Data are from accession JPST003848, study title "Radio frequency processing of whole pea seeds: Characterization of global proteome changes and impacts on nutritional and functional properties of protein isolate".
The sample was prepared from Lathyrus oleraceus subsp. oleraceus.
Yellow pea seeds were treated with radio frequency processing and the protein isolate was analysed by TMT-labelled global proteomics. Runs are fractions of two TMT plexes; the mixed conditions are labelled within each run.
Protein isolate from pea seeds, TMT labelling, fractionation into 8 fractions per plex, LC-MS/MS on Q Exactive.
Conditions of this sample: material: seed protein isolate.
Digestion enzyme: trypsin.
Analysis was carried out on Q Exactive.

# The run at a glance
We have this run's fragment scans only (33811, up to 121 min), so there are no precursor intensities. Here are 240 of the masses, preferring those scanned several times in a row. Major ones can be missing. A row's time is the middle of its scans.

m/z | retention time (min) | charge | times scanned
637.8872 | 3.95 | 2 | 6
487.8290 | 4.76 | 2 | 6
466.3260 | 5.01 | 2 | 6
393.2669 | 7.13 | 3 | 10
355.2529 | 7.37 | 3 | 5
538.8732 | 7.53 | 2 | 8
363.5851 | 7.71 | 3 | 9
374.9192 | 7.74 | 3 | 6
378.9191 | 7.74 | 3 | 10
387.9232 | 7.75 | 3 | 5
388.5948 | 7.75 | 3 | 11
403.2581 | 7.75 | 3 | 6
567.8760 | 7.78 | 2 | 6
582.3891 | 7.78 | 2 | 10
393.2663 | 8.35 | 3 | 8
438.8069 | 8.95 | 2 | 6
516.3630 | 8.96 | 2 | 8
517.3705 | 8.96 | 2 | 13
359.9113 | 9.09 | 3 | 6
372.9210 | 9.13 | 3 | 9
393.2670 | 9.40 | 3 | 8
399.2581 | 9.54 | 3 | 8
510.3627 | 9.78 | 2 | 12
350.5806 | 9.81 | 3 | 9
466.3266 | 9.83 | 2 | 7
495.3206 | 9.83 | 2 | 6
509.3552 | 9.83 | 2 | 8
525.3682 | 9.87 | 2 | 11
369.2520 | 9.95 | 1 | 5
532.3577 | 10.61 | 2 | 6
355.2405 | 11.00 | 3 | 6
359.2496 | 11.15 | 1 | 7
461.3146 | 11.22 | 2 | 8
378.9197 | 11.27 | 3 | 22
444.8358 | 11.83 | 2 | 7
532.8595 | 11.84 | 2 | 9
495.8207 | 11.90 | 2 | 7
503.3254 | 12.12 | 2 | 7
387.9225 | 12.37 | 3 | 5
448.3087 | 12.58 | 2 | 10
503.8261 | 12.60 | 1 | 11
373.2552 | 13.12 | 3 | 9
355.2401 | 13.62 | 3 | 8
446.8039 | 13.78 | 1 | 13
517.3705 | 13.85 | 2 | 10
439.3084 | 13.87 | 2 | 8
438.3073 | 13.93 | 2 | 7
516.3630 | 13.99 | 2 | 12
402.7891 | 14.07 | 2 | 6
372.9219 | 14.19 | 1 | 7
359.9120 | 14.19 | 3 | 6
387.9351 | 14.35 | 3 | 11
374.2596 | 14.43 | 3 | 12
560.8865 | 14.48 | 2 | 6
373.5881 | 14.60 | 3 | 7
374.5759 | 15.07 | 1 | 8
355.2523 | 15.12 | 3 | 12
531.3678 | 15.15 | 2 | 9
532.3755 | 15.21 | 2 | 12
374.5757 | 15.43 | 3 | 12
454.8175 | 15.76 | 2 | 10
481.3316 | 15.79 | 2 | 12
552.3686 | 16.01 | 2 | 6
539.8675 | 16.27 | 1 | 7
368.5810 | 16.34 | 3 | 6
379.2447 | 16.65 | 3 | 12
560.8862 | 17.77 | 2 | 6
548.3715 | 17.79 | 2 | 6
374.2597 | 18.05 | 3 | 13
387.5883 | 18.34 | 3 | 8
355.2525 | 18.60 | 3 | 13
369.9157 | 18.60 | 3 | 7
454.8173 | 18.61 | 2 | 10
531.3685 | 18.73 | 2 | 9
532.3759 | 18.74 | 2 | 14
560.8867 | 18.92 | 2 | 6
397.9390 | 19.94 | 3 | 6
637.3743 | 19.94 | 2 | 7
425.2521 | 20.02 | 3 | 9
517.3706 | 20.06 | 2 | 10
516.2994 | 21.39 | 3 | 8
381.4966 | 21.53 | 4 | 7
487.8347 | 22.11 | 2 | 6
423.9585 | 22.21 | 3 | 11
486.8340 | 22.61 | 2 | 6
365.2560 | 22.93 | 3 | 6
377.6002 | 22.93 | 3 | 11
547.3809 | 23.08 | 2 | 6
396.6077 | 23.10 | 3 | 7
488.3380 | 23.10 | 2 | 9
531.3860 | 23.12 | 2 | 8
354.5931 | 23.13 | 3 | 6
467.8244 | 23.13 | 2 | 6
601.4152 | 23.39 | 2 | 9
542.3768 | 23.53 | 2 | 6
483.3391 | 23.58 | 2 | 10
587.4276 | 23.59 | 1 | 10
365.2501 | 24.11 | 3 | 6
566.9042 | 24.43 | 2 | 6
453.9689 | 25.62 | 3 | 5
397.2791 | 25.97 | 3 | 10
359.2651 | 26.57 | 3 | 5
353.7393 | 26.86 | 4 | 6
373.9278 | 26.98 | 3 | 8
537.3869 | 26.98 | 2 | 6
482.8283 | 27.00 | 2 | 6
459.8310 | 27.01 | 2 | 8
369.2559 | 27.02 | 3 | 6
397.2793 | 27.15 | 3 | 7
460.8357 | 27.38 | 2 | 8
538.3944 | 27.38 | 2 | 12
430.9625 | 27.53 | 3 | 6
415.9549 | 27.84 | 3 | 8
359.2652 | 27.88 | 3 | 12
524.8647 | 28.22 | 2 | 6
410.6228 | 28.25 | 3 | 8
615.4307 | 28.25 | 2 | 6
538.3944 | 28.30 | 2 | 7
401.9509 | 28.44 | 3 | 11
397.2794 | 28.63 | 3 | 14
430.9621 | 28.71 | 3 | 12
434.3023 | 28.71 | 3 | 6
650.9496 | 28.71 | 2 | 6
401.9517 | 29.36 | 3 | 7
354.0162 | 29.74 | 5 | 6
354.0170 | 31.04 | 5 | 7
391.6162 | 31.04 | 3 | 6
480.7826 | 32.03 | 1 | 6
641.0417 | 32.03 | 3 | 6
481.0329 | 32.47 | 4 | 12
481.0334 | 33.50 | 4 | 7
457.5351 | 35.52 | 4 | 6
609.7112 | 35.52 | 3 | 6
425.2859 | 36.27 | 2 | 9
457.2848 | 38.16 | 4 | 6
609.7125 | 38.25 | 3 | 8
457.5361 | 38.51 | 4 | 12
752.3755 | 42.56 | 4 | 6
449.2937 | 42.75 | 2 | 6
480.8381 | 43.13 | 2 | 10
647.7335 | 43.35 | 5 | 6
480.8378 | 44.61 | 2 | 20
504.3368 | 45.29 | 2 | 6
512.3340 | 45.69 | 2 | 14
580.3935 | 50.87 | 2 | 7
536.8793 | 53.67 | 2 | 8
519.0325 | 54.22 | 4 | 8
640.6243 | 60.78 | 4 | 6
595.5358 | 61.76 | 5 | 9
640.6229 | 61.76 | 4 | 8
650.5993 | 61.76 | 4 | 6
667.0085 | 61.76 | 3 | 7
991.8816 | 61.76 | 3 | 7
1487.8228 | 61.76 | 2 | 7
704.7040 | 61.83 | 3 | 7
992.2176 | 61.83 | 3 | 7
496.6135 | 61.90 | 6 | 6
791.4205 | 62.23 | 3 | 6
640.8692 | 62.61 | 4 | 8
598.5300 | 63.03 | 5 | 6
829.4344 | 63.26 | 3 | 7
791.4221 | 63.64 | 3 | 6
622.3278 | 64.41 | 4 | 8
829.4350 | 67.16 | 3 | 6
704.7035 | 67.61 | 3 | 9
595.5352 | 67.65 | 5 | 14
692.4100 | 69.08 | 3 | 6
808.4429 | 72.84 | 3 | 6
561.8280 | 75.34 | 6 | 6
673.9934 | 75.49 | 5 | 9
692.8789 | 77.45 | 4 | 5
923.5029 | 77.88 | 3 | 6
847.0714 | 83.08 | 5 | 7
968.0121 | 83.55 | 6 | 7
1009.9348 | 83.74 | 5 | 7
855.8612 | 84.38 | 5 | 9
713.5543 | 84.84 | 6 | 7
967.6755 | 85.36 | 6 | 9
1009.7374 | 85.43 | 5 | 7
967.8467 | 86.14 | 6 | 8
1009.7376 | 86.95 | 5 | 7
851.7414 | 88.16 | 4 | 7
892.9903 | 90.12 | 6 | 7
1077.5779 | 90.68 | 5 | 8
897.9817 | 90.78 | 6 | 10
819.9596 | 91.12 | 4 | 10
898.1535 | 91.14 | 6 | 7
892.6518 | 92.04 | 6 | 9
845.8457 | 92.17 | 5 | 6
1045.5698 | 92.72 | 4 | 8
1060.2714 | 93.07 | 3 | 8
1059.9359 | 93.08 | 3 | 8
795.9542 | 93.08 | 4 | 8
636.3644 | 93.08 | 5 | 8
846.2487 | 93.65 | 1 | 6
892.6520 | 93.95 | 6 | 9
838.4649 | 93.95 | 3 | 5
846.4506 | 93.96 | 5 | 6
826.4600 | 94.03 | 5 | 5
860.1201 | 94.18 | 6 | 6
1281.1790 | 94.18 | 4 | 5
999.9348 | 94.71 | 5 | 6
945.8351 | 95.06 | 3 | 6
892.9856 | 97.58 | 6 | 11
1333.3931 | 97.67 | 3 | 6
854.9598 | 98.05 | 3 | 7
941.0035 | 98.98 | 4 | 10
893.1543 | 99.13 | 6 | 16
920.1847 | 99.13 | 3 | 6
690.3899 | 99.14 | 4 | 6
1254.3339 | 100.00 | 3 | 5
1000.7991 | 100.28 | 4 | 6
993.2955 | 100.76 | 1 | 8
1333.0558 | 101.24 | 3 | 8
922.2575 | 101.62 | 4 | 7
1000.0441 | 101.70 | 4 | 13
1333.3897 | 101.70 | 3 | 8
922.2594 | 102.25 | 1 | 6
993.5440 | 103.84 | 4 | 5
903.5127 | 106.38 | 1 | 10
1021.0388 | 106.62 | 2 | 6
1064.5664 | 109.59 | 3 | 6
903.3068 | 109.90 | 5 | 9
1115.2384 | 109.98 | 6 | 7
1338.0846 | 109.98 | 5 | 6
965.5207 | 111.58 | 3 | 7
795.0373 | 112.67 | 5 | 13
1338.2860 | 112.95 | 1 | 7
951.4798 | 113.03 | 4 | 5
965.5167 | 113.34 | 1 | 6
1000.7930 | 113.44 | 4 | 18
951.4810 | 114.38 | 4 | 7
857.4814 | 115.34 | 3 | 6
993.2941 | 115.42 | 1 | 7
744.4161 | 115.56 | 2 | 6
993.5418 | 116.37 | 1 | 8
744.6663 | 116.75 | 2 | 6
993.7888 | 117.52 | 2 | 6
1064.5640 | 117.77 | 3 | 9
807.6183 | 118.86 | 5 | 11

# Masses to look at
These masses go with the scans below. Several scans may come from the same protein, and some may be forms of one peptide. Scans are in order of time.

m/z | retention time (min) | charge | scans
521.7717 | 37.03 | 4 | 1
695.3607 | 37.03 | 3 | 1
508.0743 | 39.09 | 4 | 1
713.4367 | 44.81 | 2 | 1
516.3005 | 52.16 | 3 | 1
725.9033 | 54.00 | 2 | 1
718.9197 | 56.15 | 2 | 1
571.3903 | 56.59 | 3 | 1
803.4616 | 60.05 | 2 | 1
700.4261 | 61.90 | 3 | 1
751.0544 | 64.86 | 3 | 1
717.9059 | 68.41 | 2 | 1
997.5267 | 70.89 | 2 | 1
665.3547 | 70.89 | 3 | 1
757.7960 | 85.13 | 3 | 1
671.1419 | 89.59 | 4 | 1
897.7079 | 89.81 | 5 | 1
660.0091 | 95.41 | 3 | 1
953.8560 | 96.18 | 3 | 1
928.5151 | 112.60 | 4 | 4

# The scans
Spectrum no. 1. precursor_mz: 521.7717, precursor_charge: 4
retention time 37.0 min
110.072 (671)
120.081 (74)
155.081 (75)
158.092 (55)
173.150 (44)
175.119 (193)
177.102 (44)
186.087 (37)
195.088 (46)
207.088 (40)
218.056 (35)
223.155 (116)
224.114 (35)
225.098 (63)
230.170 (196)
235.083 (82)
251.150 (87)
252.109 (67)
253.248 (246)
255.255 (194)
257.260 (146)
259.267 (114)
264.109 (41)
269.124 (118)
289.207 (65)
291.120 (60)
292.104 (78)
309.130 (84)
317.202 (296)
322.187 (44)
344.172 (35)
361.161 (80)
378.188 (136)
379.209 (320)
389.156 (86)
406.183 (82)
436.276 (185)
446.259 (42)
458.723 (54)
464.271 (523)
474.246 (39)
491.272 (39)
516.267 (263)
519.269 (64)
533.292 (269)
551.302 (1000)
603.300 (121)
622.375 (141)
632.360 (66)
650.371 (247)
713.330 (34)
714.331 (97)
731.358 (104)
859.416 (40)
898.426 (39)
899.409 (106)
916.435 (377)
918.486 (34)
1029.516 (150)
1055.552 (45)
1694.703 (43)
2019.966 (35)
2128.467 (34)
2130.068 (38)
Peptide call: [+229.1629]-SFSVPGNHLGQQSHGFR - confident, 99%
Source protein: Aldehyde dehydrogenase domain-containing protein (KIW84_041706, A0A9D5ASE6)
Matched peaks:
| m/z | ion |
|---|---|
| 110.072 | imm H |
| 120.081 | imm F |
| 155.081 | int(PG) |
| 158.092 | y1-NH3 |
| 175.119 | y1 |
| 186.087 | int(GQ) |
| 195.088 | int(HG) |
| 207.088 | int(SH-H2O) |
| 223.155 | int(HL-CO) |
| 224.114 | int(NH-CO) |
| 225.098 | int(SH) |
| 230.170 | tag ion |
| 251.150 | int(HL) |
| 252.109 | int(NH) |
| 269.124 | int(PGN) |
| 289.207 | a1 |
| 309.130 | int(GNH) |
| 317.202 | b1 |
| 322.187 | y2 |
| 379.209 | y3 |
| 406.183 | int(PGNH) |
| 436.276 | a2 |
| 446.259 | b2-H2O |
| 458.723 | y8(2+) |
| 464.271 | b2 |
| 516.267 | y4 |
| 519.269 | b8-H2O(2+) |
| 533.292 | b3-H2O |
| 551.302 | b3 |
| 603.300 | y5 |
| 622.375 | a4 |
| 632.360 | b4-H2O |
| 650.371 | b4 |
| 714.331 | y6-NH3 |
| 731.358 | y6 |
| 859.416 | y7 |
| 898.426 | y8-H2O |
| 899.409 | y8-NH3 |
| 916.435 | y8 |
| 918.486 | b7 |
| 1029.516 | y9 |
| 1055.552 | b8 |

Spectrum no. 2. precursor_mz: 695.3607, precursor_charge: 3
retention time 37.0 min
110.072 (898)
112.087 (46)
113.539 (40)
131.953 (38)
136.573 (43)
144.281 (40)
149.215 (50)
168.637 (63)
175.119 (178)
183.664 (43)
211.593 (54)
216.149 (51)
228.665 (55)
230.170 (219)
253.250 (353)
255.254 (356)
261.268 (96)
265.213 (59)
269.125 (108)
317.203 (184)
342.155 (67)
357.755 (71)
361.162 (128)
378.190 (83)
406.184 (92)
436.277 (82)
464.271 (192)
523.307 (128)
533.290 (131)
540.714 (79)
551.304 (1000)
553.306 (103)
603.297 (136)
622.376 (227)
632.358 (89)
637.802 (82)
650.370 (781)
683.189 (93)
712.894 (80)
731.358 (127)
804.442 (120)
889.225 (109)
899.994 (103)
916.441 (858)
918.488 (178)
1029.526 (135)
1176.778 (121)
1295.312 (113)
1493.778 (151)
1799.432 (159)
Same neutral mass as scan 1, at another charge and at about the same time. Shared peaks include scan 1's b3, b4, b7, y1, y5, y6, y8 and y9.
Peptide call: [+229.1629]-SFSVPGNHLGQQSHGFR - confident, 99%
Source protein: Aldehyde dehydrogenase domain-containing protein (KIW84_041706, A0A9D5ASE6)
Matched peaks:
| m/z | ion |
|---|---|
| 110.072 | imm H |
| 112.087 | imm R-NH3 |
| 175.119 | y1 |
| 230.170 | tag ion |
| 269.125 | int(PGN) |
| 317.203 | b1 |
| 342.155 | int(HGF) |
| 406.184 | int(PGNH) |
| 436.277 | a2 |
| 464.271 | b2 |
| 523.307 | a3 |
| 533.290 | b3-H2O |
| 551.304 | b3 |
| 603.297 | y5 |
| 622.376 | a4 |
| 632.358 | b4-H2O |
| 650.370 | b4 |
| 731.358 | y6 |
| 804.442 | b6 |
| 916.441 | y8 |
| 918.488 | b7 |
| 1029.526 | y9 |

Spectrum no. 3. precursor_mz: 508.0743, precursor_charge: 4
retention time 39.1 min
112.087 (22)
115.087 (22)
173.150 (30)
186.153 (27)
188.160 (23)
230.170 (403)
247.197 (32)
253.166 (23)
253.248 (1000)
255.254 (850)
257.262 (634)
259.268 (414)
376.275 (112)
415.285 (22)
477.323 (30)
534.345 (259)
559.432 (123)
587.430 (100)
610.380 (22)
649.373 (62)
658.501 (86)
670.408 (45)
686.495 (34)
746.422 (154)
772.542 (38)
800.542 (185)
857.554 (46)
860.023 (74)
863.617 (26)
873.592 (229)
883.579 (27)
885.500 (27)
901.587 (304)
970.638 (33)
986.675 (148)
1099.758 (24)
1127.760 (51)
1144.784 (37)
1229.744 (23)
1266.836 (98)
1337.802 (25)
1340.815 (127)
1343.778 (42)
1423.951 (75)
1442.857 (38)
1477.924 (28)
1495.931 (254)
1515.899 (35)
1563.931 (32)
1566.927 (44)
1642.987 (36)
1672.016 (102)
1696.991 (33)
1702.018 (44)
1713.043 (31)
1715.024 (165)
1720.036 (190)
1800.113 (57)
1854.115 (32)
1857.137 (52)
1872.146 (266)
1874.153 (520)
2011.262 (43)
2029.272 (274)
Peptide call: [+229.1629]-K[+229.1629]VNTLIRPDGTK[+229.1629] - confident, 99%
Source protein: 50S ribosomal protein L23, chloroplastic (KIW84_057810, A0A9D4X363)
Matched peaks:
| m/z | ion |
|---|---|
| 112.087 | imm R-NH3 |
| 230.170 | tag ion |
| 376.275 | y1 |
| 477.323 | y2 |
| 534.345 | y3 |
| 559.432 | a1 |
| 587.430 | b1 |
| 649.373 | y4 |
| 658.501 | a2 |
| 686.495 | b2 |
| 746.422 | y5 |
| 772.542 | a3 |
| 800.542 | b3 |
| 873.592 | a4 |
| 883.579 | b4-H2O |
| 885.500 | y6-NH3 |
| 901.587 | b4 |
| 1099.758 | a6 |
| 1127.760 | b6 |
| 1229.744 | y9 |
| 1266.836 | b7-NH3 |
| 1343.778 | y10 |
| 1442.857 | y11 |
| 1477.924 | b9-H2O |
| 1495.931 | b9 |
| 2029.272 | prec |

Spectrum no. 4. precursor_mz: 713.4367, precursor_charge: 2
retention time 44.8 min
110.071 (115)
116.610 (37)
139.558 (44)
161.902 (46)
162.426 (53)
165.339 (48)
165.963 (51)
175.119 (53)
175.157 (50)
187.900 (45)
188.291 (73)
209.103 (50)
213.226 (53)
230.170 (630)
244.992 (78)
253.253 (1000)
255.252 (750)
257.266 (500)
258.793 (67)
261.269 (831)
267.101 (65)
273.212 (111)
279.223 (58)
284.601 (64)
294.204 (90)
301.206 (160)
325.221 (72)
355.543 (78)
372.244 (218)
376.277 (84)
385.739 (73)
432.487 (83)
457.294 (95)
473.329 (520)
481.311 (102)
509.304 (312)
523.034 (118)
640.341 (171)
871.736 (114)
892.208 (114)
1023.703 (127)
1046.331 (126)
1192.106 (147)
Peptide call: [+229.1629]-AAHMLSLPK[+229.1629] - confident, 99%
Source protein: Aldehyde dehydrogenase domain-containing protein (KIW84_041706, A0A9D5ASE6)
Matched peaks:
| m/z | ion |
|---|---|
| 110.071 | imm H |
| 230.170 | tag ion |
| 273.212 | a1 |
| 301.206 | b1 |
| 372.244 | b2 |
| 376.277 | y1 |
| 473.329 | y2 |
| 481.311 | a3 |
| 509.304 | b3 |
| 640.341 | b4 |

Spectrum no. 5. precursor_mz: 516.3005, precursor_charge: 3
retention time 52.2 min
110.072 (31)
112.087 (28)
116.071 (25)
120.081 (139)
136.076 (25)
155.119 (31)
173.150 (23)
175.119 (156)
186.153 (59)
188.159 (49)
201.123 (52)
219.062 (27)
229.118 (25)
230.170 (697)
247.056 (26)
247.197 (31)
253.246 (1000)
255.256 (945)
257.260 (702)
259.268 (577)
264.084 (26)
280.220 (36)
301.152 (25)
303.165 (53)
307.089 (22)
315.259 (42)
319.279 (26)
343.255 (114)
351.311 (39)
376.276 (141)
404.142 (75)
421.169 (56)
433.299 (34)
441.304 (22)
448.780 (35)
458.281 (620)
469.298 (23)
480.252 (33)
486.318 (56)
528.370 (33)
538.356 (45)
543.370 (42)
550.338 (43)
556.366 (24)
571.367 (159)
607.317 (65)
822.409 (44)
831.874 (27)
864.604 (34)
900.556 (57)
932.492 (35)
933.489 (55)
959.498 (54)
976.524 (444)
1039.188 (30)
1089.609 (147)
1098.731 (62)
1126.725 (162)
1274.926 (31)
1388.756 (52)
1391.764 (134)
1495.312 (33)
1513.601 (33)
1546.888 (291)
Peptide call: [+229.1629]-LDIPTK[+229.1629]PC[+45.9877]R - fairly confident, 90%
Source protein: Peptidyl-prolyl cis-trans isomerase (KIW84_030765, A0A9D5AUD9)
Matched peaks:
| m/z | ion |
|---|---|
| 112.087 | imm R-NH3 |
| 175.119 | y1 |
| 230.170 | tag ion |
| 307.089 | y2-NH3 |
| 315.259 | a1 |
| 343.255 | b1 |
| 404.142 | y3-NH3 |
| 421.169 | y3 |
| 458.281 | b2 |
| 480.252 | y6-NH3(2+) |
| 538.356 | int(PTK[+229.1629]-H2O) |
| 543.370 | a3 |
| 556.366 | int(PTK[+229.1629]) |
| 571.367 | b3 |
| 959.498 | y6-NH3 |
| 976.524 | y6 |
| 1089.609 | y7 |
| 1098.731 | a6 |
| 1126.725 | b6 |
| 1546.888 | prec |

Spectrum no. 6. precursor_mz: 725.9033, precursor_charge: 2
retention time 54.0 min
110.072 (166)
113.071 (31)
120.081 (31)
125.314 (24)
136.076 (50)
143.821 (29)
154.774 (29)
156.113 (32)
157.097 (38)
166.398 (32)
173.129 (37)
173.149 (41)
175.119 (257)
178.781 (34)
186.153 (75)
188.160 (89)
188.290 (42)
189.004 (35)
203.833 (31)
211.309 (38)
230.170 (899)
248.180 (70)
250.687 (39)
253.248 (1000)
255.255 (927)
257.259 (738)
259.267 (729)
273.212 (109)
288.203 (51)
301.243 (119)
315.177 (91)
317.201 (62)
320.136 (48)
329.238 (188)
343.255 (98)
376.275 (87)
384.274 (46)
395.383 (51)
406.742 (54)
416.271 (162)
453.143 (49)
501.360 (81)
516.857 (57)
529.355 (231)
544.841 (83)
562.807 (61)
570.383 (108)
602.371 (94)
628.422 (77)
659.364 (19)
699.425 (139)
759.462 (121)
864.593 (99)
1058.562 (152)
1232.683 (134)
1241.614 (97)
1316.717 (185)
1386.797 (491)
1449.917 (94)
Peptide call: [+229.1629]-VSIVMEQM[+15.9949]LR - fairly confident, 85%; else another sequence or form - doubtful, 15%
Source protein: Aldehyde dehydrogenase domain-containing protein (KIW84_041706, A0A9D5ASE6)
Matched peaks:
| m/z | ion |
|---|---|
| 175.119 | y1 |
| 230.170 | tag ion |
| 288.203 | y2 |
| 301.243 | a1 |
| 329.238 | b1 |
| 416.271 | b2 |
| 501.360 | a3 |
| 529.355 | b3 |
| 628.422 | b4 |
| 759.462 | b5 |
| 1058.562 | y9-CH4SO |

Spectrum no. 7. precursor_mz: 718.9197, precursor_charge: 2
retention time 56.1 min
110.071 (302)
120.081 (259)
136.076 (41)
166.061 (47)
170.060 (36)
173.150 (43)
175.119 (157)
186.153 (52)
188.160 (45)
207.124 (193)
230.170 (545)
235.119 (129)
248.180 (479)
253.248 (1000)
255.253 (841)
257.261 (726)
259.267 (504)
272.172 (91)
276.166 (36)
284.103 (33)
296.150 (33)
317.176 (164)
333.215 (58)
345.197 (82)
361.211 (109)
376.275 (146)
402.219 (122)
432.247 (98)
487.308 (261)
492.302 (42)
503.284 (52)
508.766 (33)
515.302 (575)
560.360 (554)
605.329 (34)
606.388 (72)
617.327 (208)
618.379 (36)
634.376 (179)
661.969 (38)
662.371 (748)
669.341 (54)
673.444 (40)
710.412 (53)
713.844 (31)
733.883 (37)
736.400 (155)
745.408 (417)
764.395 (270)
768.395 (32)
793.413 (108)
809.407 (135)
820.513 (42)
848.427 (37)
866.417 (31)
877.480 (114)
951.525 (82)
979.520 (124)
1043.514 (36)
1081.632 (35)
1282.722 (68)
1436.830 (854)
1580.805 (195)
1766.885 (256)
Peptide call: [+229.1629]-MAANFIPSK[+229.1629] - confident, 99%
Source protein: ER membrane protein complex subunit 3 (KIW84_063857, A0A9D4WB59)
Matched peaks:
| m/z | ion |
|---|---|
| 120.081 | imm F |
| 230.170 | tag ion |
| 333.215 | a1 |
| 361.211 | b1 |
| 376.275 | y1 |
| 432.247 | b2 |
| 503.284 | b3 |
| 560.360 | y3 |
| 617.327 | b4 |
| 673.444 | y4 |
| 710.412 | prec-NH3(2+) |
| 736.400 | a5 |
| 764.395 | b5 |
| 820.513 | y5 |
| 877.480 | b6 |
| 1436.830 | prec |

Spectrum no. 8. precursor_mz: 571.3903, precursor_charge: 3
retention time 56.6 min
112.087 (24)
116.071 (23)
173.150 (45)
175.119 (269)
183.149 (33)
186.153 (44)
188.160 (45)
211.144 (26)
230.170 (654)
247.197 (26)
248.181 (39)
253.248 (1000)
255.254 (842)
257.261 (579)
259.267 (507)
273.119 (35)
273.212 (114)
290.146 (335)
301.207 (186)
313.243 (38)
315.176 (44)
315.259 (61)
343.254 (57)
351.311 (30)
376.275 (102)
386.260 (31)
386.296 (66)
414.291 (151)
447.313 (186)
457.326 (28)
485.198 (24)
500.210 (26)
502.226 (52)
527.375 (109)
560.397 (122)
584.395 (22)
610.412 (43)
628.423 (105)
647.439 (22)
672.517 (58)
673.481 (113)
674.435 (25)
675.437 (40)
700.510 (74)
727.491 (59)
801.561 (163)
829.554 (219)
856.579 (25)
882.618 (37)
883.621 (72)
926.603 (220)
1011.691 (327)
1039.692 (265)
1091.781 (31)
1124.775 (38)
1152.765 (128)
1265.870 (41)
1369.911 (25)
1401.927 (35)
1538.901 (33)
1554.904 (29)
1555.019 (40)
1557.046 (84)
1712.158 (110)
Peptide call: [+229.1629]-LK[+229.1629]EPILIAK[+229.1629] - fairly confident, 90%
Source protein: Protein disulfide-isomerase 5-2 (KIW84_065079, A0A9D4WEF3)
Matched peaks:
| m/z | ion |
|---|---|
| 230.170 | tag ion |
| 315.259 | a1 |
| 343.254 | b1 |
| 376.275 | y1 |
| 447.313 | y2 |
| 560.397 | y3 |
| 672.517 | a2 |
| 673.481 | y4 |
| 700.510 | b2 |
| 801.561 | a3 |
| 829.554 | b3 |
| 883.621 | y6 |
| 926.603 | b4 |
| 1011.691 | a5 |
| 1039.692 | b5 |
| 1124.775 | a6 |
| 1152.765 | b6 |
| 1265.870 | b7 |
| 1369.911 | y8 |
| 1712.158 | prec |

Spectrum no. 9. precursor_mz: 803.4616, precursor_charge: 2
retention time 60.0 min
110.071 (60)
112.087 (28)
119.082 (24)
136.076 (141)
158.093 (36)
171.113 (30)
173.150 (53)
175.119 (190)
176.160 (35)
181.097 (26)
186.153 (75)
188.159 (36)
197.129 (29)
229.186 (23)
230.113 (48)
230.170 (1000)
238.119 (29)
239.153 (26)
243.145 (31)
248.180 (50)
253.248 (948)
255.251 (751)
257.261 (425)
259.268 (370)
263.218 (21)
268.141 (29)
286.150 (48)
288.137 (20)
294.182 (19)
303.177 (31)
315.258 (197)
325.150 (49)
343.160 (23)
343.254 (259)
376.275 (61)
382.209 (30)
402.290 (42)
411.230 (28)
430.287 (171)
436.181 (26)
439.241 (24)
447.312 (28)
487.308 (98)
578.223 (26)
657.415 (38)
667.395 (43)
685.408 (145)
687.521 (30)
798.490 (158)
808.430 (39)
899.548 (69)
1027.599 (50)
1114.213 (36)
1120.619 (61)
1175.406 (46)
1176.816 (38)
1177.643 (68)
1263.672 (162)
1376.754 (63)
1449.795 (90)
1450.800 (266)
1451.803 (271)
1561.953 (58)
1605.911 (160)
Peptide call: [+229.1629]-LSGPTLTQYLQR - confident, 99%
Source protein: Protein disulfide-isomerase 5-2 (KIW84_065079, A0A9D4WEF3)
Matched peaks:
| m/z | ion |
|---|---|
| 112.087 | imm R-NH3 |
| 136.076 | imm Y |
| 158.093 | y1-NH3 |
| 175.119 | y1 |
| 230.170 | tag ion |
| 286.150 | y2-NH3 |
| 303.177 | y2 |
| 315.258 | a1 |
| 343.160 | int(SGPT) |
| 343.254 | b1 |
| 402.290 | a2 |
| 430.287 | b2 |
| 487.308 | b3 |
| 657.415 | a5 |
| 667.395 | b5-H2O |
| 685.408 | b5 |
| 798.490 | b6 |
| 808.430 | y6 |
| 899.548 | b7 |
| 1027.599 | b8 |
| 1263.672 | y11 |
| 1605.911 | prec |

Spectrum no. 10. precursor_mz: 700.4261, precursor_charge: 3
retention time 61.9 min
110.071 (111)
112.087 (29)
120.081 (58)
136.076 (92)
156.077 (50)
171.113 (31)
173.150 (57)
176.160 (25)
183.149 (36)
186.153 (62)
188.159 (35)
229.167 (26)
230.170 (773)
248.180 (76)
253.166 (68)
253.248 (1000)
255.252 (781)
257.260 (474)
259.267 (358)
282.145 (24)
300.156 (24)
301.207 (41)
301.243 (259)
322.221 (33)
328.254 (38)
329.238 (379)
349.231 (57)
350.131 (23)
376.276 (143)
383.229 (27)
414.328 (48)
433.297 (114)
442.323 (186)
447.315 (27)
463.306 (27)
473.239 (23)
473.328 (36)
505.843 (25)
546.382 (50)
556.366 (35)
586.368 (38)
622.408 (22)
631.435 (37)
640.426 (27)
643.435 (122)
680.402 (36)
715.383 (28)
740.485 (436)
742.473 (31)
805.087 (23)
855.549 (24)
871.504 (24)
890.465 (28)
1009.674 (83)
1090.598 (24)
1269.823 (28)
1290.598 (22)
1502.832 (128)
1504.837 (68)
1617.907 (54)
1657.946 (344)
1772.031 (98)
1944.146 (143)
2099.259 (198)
Peptide call: [+229.1629]-VLPTTYGELRPPLGK[+229.1629] - confident, 99%
Source protein: SIT4 phosphatase-associated family protein (KIW84_057722, A0A9D4X3W2)
Matched peaks:
| m/z | ion |
|---|---|
| 112.087 | imm R-NH3 |
| 136.076 | imm Y |
| 230.170 | tag ion |
| 282.145 | int(PTT-H2O) |
| 300.156 | int(PTT) |
| 301.243 | a1 |
| 322.221 | y4(2+) |
| 329.238 | b1 |
| 376.276 | y1 |
| 414.328 | a2 |
| 433.297 | y2 |
| 442.323 | b2 |
| 546.382 | y3 |
| 622.408 | b4-H2O |
| 640.426 | b4 |
| 643.435 | y4 |
| 680.402 | b10(2+) |
| 740.485 | y5 |
| 1009.674 | y7 |
| 1090.598 | b8 |
| 1657.946 | y13 |
| 2099.259 | prec |

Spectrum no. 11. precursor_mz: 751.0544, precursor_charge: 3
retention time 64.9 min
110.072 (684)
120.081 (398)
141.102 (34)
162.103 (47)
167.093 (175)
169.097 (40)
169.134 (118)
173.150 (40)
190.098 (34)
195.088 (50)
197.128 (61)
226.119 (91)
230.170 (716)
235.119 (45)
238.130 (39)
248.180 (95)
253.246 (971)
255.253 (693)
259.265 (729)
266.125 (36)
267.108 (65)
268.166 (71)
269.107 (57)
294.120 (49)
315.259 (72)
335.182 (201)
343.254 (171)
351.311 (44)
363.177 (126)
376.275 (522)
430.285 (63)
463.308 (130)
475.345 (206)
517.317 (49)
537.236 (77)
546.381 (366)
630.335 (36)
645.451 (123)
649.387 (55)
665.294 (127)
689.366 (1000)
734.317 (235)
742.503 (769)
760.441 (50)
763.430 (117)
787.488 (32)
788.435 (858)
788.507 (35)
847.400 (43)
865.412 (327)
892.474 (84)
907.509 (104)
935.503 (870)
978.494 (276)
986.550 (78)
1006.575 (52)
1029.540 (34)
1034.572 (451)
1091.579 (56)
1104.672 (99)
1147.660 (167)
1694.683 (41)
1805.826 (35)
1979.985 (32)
Peptide call: [+229.1629]-C[+45.9877]SAQSLLIMHENWSK[+229.1629] - fairly confident, 90%
Source protein: Aldehyde dehydrogenase domain-containing protein (KIW84_041706, A0A9D5ASE6)
Matched peaks:
| m/z | ion |
|---|---|
| 110.072 | imm H |
| 230.170 | tag ion |
| 376.275 | y1 |
| 463.308 | y2 |
| 537.236 | b3 |
| 649.387 | y3 |
| 665.294 | b4 |
| 734.317 | b5-H2O |
| 763.430 | y4 |
| 847.400 | b6-H2O |
| 865.412 | b6 |
| 892.474 | y5 |
| 978.494 | b7 |
| 1029.540 | y6 |
| 1091.579 | b8 |
Likely interfering peptide: [+229.1629]-LSSGDVFVIPAGHPVAVK[+229.1629], 3+, precursor 751.11. Ions: b2 430.285, y2 475.345, b3 517.317, y3 546.381, y4 645.451, b5 689.366, y5 742.503, b6 788.435, b7 935.503, b8 1034.572, y9 1104.672, b9 1147.660

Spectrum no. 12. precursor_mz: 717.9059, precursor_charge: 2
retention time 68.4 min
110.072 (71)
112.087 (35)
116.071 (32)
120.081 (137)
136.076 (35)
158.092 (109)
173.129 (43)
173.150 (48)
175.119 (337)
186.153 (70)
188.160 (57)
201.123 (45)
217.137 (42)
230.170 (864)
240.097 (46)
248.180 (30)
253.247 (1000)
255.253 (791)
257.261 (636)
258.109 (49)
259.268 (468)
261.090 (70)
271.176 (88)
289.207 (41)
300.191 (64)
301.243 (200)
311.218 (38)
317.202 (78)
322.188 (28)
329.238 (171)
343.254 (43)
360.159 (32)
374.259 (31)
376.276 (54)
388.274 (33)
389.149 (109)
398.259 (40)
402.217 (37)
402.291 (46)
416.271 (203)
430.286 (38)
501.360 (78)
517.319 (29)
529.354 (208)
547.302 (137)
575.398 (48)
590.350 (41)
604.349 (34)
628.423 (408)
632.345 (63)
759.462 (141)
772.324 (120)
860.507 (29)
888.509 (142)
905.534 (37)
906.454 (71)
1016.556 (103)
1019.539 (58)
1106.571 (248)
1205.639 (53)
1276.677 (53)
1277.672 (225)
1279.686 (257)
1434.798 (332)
Compared with scan 6, the neutral mass is about 15.99 Da lighter. Recurring here: that scan's b1, b2, b3, b4, b5 and y1.
Peptide call: [+229.1629]-VSIVMEQMLR - confident, 99%
Source protein: Aldehyde dehydrogenase domain-containing protein (KIW84_041706, A0A9D5ASE6)
Matched peaks:
| m/z | ion |
|---|---|
| 112.087 | imm R-NH3 |
| 158.092 | y1-NH3 |
| 175.119 | y1 |
| 230.170 | tag ion |
| 271.176 | y2-NH3 |
| 300.191 | int(SIV) |
| 301.243 | a1 |
| 329.238 | b1 |
| 360.159 | int(VME) |
| 388.274 | a2 |
| 389.149 | int(MEQ) |
| 398.259 | b2-H2O |
| 402.217 | y3-NH3 |
| 416.271 | b2 |
| 501.360 | a3 |
| 529.354 | b3 |
| 547.302 | y4 |
| 628.423 | b4 |
| 759.462 | b5 |
| 860.507 | a6 |
| 888.509 | b6 |
| 906.454 | y7 |
| 1016.556 | b7 |
| 1019.539 | y8 |
| 1106.571 | y9 |
| 1434.798 | prec |

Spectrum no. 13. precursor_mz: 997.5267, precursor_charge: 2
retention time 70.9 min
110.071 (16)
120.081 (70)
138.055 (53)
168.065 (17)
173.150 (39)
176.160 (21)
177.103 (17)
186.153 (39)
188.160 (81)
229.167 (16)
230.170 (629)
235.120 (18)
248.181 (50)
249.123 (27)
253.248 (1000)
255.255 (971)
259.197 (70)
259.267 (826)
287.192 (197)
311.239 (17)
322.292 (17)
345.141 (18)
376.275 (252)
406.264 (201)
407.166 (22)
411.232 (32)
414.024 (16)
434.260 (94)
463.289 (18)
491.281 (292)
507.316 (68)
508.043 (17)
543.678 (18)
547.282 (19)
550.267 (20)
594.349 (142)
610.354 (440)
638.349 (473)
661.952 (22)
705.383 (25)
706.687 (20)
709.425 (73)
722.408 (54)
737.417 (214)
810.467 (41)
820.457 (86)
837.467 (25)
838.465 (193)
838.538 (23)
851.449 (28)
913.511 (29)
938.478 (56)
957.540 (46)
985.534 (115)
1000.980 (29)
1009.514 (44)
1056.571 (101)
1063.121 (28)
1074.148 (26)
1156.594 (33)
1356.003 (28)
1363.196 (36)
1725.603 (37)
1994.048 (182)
Peptide call: [+229.1629]-GFGFVTFASEQSMK[+229.1629] - confident, 99%
Source protein: RRM domain-containing protein (KIW84_050180, A0A9D5AC37)
Matched peaks:
| m/z | ion |
|---|---|
| 120.081 | imm F |
| 230.170 | tag ion |
| 259.197 | a1 |
| 287.192 | b1 |
| 345.141 | int(SEQ) |
| 376.275 | y1 |
| 406.264 | a2 |
| 434.260 | b2 |
| 463.289 | a3 |
| 491.281 | b3 |
| 507.316 | y2 |
| 594.349 | y3 |
| 610.354 | a4 |
| 638.349 | b4 |
| 705.383 | y4-NH3 |
| 709.425 | a5 |
| 722.408 | y4 |
| 737.417 | b5 |
| 810.467 | a6 |
| 820.457 | b6-H2O |
| 838.465 | b6 |
| 851.449 | y5 |
| 938.478 | y6 |
| 957.540 | a7 |
| 985.534 | b7 |
| 1009.514 | y7 |
| 1056.571 | b8 |
| 1156.594 | y8 |
| 1994.048 | prec |

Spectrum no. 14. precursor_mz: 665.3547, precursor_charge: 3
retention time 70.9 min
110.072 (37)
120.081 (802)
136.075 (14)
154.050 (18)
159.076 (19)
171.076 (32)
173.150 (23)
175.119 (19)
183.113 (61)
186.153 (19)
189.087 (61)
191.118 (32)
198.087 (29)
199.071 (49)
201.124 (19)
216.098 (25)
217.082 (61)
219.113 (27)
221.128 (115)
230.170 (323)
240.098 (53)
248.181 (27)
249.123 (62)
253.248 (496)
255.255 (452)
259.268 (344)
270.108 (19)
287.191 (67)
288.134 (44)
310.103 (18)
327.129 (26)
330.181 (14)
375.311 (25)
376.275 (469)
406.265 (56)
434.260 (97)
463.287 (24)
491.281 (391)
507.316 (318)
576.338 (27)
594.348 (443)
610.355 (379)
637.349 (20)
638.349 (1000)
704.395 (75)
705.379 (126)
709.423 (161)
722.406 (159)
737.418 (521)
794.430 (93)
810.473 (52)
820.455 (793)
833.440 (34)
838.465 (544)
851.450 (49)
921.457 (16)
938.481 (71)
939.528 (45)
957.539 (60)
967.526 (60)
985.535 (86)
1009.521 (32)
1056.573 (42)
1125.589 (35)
Same neutral mass as scan 13, at another charge and at about the same time. The peaks in common include scan 13's b8, y1, y2, y3, y4, y5, y6 and y7.
Peptide call: [+229.1629]-GFGFVTFASEQSMK[+229.1629] - confident, 99%
Source protein: RRM domain-containing protein (KIW84_050180, A0A9D5AC37)
Matched peaks:
| m/z | ion |
|---|---|
| 120.081 | imm F |
| 159.076 | int(AS) |
| 183.113 | int(VT-H2O) |
| 189.087 | int(SE-CO) |
| 191.118 | int(FA-CO) |
| 198.087 | int(QS-H2O) |
| 199.071 | int(SE-H2O) |
| 201.124 | int(VT) |
| 216.098 | int(QS) |
| 217.082 | int(SE) |
| 219.113 | int(FA) |
| 221.128 | int(TF-CO) |
| 230.170 | tag ion |
| 249.123 | int(TF) |
| 287.191 | b1 |
| 376.275 | y1 |
| 406.265 | a2 |
| 434.260 | b2 |
| 463.287 | a3 |
| 491.281 | b3 |
| 507.316 | y2 |
| 576.338 | y3-H2O |
| 594.348 | y3 |
| 610.355 | a4 |
| 638.349 | b4 |
| 704.395 | y4-H2O |
| 705.379 | y4-NH3 |
| 709.423 | a5 |
| 722.406 | y4 |
| 737.418 | b5 |
| 810.473 | a6 |
| 820.455 | b6-H2O |
| 833.440 | y5-H2O |
| 838.465 | b6 |
| 851.450 | y5 |
| 921.457 | y6-NH3 |
| 938.481 | y6 |
| 957.539 | a7 |
| 967.526 | b7-H2O |
| 985.535 | b7 |
| 1009.521 | y7 |
| 1056.573 | b8 |
| 1125.589 | b9-H2O |

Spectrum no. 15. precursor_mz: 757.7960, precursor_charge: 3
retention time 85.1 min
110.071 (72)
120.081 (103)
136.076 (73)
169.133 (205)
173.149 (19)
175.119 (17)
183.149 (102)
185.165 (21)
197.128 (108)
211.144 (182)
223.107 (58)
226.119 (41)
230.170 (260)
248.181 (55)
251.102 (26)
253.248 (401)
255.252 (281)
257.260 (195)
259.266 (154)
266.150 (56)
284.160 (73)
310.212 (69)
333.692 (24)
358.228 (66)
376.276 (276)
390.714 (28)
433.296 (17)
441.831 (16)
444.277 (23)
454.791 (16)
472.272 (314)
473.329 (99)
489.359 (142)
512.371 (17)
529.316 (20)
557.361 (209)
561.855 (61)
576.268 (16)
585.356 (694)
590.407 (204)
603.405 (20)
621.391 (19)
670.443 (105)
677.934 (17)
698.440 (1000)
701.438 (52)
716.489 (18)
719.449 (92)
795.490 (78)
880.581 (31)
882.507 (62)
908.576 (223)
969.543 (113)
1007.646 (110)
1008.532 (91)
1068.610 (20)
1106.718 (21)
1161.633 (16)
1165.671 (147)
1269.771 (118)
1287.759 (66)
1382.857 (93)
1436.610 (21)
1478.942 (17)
Peptide call: [+229.1629]-QNLIPLVVPVSYETLK[+229.1629] - confident, 99%
Source protein: Protein disulfide-isomerase 5-2 (KIW84_065079, A0A9D4WEF3)
Matched peaks:
| m/z | ion |
|---|---|
| 136.076 | imm Y |
| 169.133 | int(VP-CO) |
| 183.149 | int(IP-CO) |
| 197.128 | int(VP) |
| 211.144 | int(IP) |
| 223.107 | int(SY-CO) |
| 230.170 | tag ion |
| 251.102 | int(SY) |
| 266.150 | int(PVS-H2O) |
| 284.160 | int(PVS) |
| 310.212 | int(PLV) |
| 358.228 | b1 |
| 376.276 | y1 |
| 444.277 | a2 |
| 472.272 | b2 |
| 489.359 | y2 |
| 557.361 | a3 |
| 576.268 | int(PVSYE) |
| 585.356 | b3 |
| 590.407 | y3 |
| 670.443 | a4 |
| 698.440 | b4 |
| 701.438 | y4-H2O |
| 719.449 | y4 |
| 795.490 | b5 |
| 880.581 | a6 |
| 882.507 | y5 |
| 908.576 | b6 |
| 969.543 | y6 |
| 1007.646 | b7 |
| 1068.610 | y7 |
| 1106.718 | b8 |
| 1165.671 | y8 |

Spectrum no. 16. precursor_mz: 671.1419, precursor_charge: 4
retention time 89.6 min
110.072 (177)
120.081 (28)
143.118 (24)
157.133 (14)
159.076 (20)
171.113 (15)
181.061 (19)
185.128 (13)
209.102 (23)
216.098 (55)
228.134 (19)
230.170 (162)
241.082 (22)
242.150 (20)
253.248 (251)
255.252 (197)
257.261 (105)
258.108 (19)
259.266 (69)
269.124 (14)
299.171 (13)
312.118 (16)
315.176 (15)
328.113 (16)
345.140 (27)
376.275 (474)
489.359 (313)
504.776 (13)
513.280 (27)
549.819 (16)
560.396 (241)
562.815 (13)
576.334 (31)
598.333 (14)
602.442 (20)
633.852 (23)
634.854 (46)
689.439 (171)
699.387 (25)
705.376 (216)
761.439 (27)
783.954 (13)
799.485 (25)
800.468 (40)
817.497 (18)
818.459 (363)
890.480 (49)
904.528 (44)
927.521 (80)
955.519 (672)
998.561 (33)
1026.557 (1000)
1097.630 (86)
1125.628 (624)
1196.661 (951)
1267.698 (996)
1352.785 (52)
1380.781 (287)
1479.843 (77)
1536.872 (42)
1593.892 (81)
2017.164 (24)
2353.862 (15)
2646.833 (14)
Peptide call: [+229.1629]-FGAAELHAVAALVGGIASQEAIK[+229.1629] - confident, 99%
Source protein: NEDD8-activating enzyme E1 regulatory subunit (KIW84_075411, A0A9D4VTM4)
Matched peaks:
| m/z | ion |
|---|---|
| 110.072 | imm H |
| 120.081 | imm F |
| 143.118 | int(AV-CO) |
| 157.133 | int(AL-CO) |
| 159.076 | int(AS) |
| 171.113 | int(AV) |
| 185.128 | int(AL) |
| 209.102 | int(HA) |
| 216.098 | int(SQ) |
| 228.134 | int(GGI) |
| 230.170 | tag ion |
| 242.150 | int(AVA) |
| 258.108 | int(QE) |
| 299.171 | int(GGIA) |
| 345.140 | int(SQE) |
| 376.275 | y1 |
| 489.359 | y2 |
| 504.776 | b8-H2O(2+) |
| 560.396 | y3 |
| 576.334 | b4 |
| 689.439 | y4 |
| 705.376 | b5 |
| 799.485 | y5-H2O |
| 800.468 | y5-NH3 |
| 817.497 | y5 |
| 818.459 | b6 |
| 904.528 | y6 |
| 927.521 | a7 |
| 955.519 | b7 |
| 998.561 | a8 |
| 1026.557 | b8 |
| 1097.630 | a9 |
| 1125.628 | b9 |
| 1196.661 | b10 |
| 1267.698 | b11 |
| 1352.785 | a12 |
| 1380.781 | b12 |
| 1479.843 | b13 |
| 1536.872 | b14 |
| 1593.892 | b15 |

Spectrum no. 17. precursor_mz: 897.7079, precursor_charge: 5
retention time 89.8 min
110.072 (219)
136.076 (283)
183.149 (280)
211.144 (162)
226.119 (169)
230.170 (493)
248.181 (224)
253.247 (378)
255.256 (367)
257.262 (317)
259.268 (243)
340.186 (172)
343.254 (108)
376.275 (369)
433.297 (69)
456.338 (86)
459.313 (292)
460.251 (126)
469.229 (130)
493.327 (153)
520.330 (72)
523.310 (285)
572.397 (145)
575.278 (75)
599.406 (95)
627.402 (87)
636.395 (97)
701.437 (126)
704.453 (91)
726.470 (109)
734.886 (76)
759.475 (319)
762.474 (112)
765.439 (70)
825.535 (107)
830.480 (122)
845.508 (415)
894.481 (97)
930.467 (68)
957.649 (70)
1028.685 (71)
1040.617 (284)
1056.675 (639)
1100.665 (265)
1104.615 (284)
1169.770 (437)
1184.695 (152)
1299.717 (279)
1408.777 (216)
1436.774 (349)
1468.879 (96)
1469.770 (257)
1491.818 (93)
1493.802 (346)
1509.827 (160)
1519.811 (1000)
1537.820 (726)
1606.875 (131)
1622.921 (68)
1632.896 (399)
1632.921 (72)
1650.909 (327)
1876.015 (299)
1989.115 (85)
Peptide call: [+229.1629]-LLFGGQPLEDHTIPQIYGAIK[+229.1629]PTAVYVPLEEIM[+15.9949]K[+229.1629] - fairly confident, 90%
Source protein: Aldehyde dehydrogenase domain-containing protein (KIW84_041706, A0A9D5ASE6)
Matched peaks:
| m/z | ion |
|---|---|
| 110.072 | imm H |
| 136.076 | imm Y |
| 183.149 | int(PL-CO) |
| 211.144 | int(PL) |
| 226.119 | int(QP) |
| 230.170 | tag ion |
| 340.186 | int(PLE) |
| 343.254 | b1 |
| 376.275 | y1 |
| 456.338 | b2 |
| 459.313 | y2-CH4SO |
| 469.229 | int(PLEE) |
| 523.310 | y2 |
| 572.397 | y3-CH4SO |
| 599.406 | int(GAIK[+229.1629]) |
| 627.402 | int(K[+229.1629]PTA) |
| 636.395 | y3 |
| 701.437 | y4-CH4SO |
| 765.439 | y4 |
| 830.480 | y5-CH4SO |
| 845.508 | b6 |
| 894.481 | y5 |
| 1040.617 | y7-CH4SO |
| 1104.615 | y7 |
| 1184.695 | b9 |
| 1299.717 | b10 |
| 1408.777 | a11 |
| 1436.774 | b11 |
| 1509.827 | a12 |
| 1519.811 | b12-H2O |
| 1537.820 | b12 |
| 1622.921 | a13 |
| 1632.896 | b13-H2O |
| 1650.909 | b13 |
| 1876.015 | b15 |
| 1989.115 | b16 |

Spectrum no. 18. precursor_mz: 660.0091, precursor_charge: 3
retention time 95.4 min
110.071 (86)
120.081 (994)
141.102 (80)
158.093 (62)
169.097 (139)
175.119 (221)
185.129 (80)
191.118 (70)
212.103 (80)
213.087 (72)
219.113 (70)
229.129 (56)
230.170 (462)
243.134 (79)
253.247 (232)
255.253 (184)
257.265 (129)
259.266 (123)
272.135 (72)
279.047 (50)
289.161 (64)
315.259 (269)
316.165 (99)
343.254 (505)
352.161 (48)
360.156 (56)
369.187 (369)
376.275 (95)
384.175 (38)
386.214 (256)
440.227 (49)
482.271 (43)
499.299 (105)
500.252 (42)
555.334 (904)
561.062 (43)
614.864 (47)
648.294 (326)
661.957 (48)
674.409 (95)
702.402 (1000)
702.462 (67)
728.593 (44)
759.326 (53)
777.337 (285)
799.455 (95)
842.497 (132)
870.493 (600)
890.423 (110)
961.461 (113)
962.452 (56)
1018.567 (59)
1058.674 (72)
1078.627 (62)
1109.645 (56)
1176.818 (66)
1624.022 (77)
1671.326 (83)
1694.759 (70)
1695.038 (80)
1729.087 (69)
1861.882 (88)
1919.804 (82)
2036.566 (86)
Peptide call: [+229.1629]-LPDFPAFALEC[+45.9877]LPNR - fairly confident, 90%
Source protein: Saccharopine dehydrogenase (NAD(+), L-glutamate-forming) (KIW84_040717, A0A9D4XAT3)
Matched peaks:
| m/z | ion |
|---|---|
| 120.081 | imm F |
| 141.102 | int(PA-CO) |
| 158.093 | y1-NH3 |
| 169.097 | int(PA) |
| 175.119 | y1 |
| 185.129 | int(AL) |
| 191.118 | int(AF-CO) |
| 212.103 | int(PN) |
| 213.087 | int(PD) |
| 219.113 | int(AF) |
| 230.170 | tag ion |
| 243.134 | int(LE) |
| 272.135 | y2-NH3 |
| 279.047 | int(EC[+45.9877]) |
| 289.161 | y2 |
| 315.259 | a1 |
| 316.165 | int(FPA) |
| 343.254 | b1 |
| 360.156 | int(PDF) |
| 369.187 | y3-NH3 |
| 386.214 | y3 |
| 482.271 | y4-NH3 |
| 499.299 | y4 |
| 555.334 | b3 |
| 648.294 | y5 |
| 674.409 | a4 |
| 702.402 | b4 |
| 759.326 | y6-H2O |
| 777.337 | y6 |
| 799.455 | b5 |
| 842.497 | a6 |
| 870.493 | b6 |
| 890.423 | y7 |
| 961.461 | y8 |

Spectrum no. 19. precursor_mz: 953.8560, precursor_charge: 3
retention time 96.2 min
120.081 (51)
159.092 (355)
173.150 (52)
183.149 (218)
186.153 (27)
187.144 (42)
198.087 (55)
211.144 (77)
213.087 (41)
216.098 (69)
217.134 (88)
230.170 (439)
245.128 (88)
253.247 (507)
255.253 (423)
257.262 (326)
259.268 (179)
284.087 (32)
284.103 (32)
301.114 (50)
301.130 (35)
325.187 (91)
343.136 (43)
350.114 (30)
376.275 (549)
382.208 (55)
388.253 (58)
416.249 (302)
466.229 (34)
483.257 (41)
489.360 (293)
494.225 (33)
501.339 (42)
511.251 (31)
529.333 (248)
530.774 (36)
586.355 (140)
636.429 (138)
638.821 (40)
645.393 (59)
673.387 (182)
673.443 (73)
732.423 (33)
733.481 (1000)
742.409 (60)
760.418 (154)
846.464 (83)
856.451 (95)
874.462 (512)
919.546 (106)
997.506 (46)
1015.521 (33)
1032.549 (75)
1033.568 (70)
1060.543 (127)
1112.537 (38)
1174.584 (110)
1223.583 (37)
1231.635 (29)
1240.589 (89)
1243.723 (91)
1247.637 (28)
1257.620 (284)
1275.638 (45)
Peptide call: [+229.1629]-WIGSSNWNTILDPLNGEPFIK[+229.1629] - confident, 99%
Source protein: Aldehyde dehydrogenase domain-containing protein (KIW84_041706, A0A9D5ASE6)
Matched peaks:
| m/z | ion |
|---|---|
| 120.081 | imm F |
| 159.092 | imm W |
| 183.149 | int(PL-CO) |
| 198.087 | int(NT-H2O) |
| 211.144 | int(PL) |
| 213.087 | int(DP) |
| 216.098 | int(NT) |
| 217.134 | int(PF-CO) |
| 230.170 | tag ion |
| 245.128 | int(PF) |
| 301.114 | int(NGE) |
| 301.130 | int(NW) |
| 325.187 | int(PLN) |
| 376.275 | y1 |
| 382.208 | int(PLNG) |
| 388.253 | a1 |
| 416.249 | b1 |
| 489.360 | y2 |
| 501.339 | a2 |
| 511.251 | int(PLNGE) |
| 529.333 | b2 |
| 586.355 | b3 |
| 636.429 | y3 |
| 645.393 | a4 |
| 673.387 | b4 |
| 732.423 | a5 |
| 733.481 | y4 |
| 742.409 | b5-H2O |
| 760.418 | b5 |
| 846.464 | a6 |
| 856.451 | b6-H2O |
| 874.462 | b6 |
| 919.546 | y6 |
| 1032.549 | a7 |
| 1060.543 | b7 |
| 1174.584 | b8 |
| 1243.723 | y9 |
| 1247.637 | a9 |
| 1257.620 | b9-H2O |
| 1275.638 | b9 |

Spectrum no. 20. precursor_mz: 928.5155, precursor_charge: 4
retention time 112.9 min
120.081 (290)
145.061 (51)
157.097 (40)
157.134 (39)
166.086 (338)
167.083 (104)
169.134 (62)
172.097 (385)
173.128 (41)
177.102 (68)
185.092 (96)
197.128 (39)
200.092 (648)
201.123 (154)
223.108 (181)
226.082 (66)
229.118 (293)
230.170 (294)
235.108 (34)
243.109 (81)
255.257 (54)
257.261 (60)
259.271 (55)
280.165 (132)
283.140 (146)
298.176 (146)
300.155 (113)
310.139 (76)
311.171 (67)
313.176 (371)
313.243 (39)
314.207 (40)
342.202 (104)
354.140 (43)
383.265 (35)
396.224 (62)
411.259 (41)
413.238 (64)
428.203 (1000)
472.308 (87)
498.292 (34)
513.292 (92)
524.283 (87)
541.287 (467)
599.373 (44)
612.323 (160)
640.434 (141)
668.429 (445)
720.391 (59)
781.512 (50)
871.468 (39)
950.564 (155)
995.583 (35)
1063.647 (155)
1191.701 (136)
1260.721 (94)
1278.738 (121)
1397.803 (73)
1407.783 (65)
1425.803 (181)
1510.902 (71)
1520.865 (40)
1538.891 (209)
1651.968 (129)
Peptide call: no reliable match

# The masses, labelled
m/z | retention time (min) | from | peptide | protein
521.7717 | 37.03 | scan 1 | [+229.1629]-SFSVPGNHLGQQSHGFR | Aldehyde dehydrogenase domain-containing protein (A0A9D5ASE6)
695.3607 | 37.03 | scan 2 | [+229.1629]-SFSVPGNHLGQQSHGFR | Aldehyde dehydrogenase domain-containing protein (A0A9D5ASE6)
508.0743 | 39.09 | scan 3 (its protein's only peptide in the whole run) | [+229.1629]-K[+229.1629]VNTLIRPDGTK[+229.1629] | 50S ribosomal protein L23, chloroplastic (A0A9D4X363) (rests on one peptide)
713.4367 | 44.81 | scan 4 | [+229.1629]-AAHMLSLPK[+229.1629] | Aldehyde dehydrogenase domain-containing protein (A0A9D5ASE6)
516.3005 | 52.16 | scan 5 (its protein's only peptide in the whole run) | [+229.1629]-LDIPTK[+229.1629]PC[+45.9877]R | Peptidyl-prolyl cis-trans isomerase (A0A9D5AUD9) (rests on one peptide)
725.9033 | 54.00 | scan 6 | [+229.1629]-VSIVMEQM[+15.9949]LR | Aldehyde dehydrogenase domain-containing protein (A0A9D5ASE6)
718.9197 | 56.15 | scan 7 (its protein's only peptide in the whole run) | [+229.1629]-MAANFIPSK[+229.1629] | ER membrane protein complex subunit 3 (A0A9D4WB59) (rests on one peptide)
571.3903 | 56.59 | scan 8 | [+229.1629]-LK[+229.1629]EPILIAK[+229.1629] | Protein disulfide-isomerase 5-2 (A0A9D4WEF3)
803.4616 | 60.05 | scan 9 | [+229.1629]-LSGPTLTQYLQR | Protein disulfide-isomerase 5-2 (A0A9D4WEF3)
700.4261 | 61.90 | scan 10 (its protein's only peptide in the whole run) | [+229.1629]-VLPTTYGELRPPLGK[+229.1629] | SIT4 phosphatase-associated family protein (A0A9D4X3W2) (rests on one peptide)
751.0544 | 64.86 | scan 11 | [+229.1629]-C[+45.9877]SAQSLLIMHENWSK[+229.1629] | Aldehyde dehydrogenase domain-containing protein (A0A9D5ASE6)
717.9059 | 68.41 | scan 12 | [+229.1629]-VSIVMEQMLR | Aldehyde dehydrogenase domain-containing protein (A0A9D5ASE6)
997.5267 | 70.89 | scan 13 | [+229.1629]-GFGFVTFASEQSMK[+229.1629] | RRM domain-containing protein (A0A9D5AC37)
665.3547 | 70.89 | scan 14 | [+229.1629]-GFGFVTFASEQSMK[+229.1629] | RRM domain-containing protein (A0A9D5AC37)
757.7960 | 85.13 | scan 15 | [+229.1629]-QNLIPLVVPVSYETLK[+229.1629] | Protein disulfide-isomerase 5-2 (A0A9D4WEF3)
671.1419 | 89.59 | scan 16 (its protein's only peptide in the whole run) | [+229.1629]-FGAAELHAVAALVGGIASQEAIK[+229.1629] | NEDD8-activating enzyme E1 regulatory subunit (A0A9D4VTM4) (rests on one peptide)
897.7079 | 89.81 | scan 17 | [+229.1629]-LLFGGQPLEDHTIPQIYGAIK[+229.1629]PTAVYVPLEEIM[+15.9949]K[+229.1629] | Aldehyde dehydrogenase domain-containing protein (A0A9D5ASE6)
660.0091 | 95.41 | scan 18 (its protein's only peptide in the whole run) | [+229.1629]-LPDFPAFALEC[+45.9877]LPNR | Saccharopine dehydrogenase (NAD(+), L-glutamate-forming) (A0A9D4XAT3) (rests on one peptide)
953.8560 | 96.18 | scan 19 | [+229.1629]-WIGSSNWNTILDPLNGEPFIK[+229.1629] | Aldehyde dehydrogenase domain-containing protein (A0A9D5ASE6)
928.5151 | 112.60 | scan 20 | unassigned | -

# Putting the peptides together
- Scans 1, 2, 4, 6, 11, 12, 17 and 19: 6 peptides of Aldehyde dehydrogenase domain-containing protein (KIW84_041706, A0A9D5ASE6). These scans cover residues 60-80, 124-132, 177-193, 234-243, 335-349 and 396-429 of its 555 residues.
- Scans 8, 9 and 15: 3 peptides of Protein disulfide-isomerase 5-2 (KIW84_065079, A0A9D4WEF3). These scans cover residues 75-83, 232-247 and 356-367 of its 431 residues.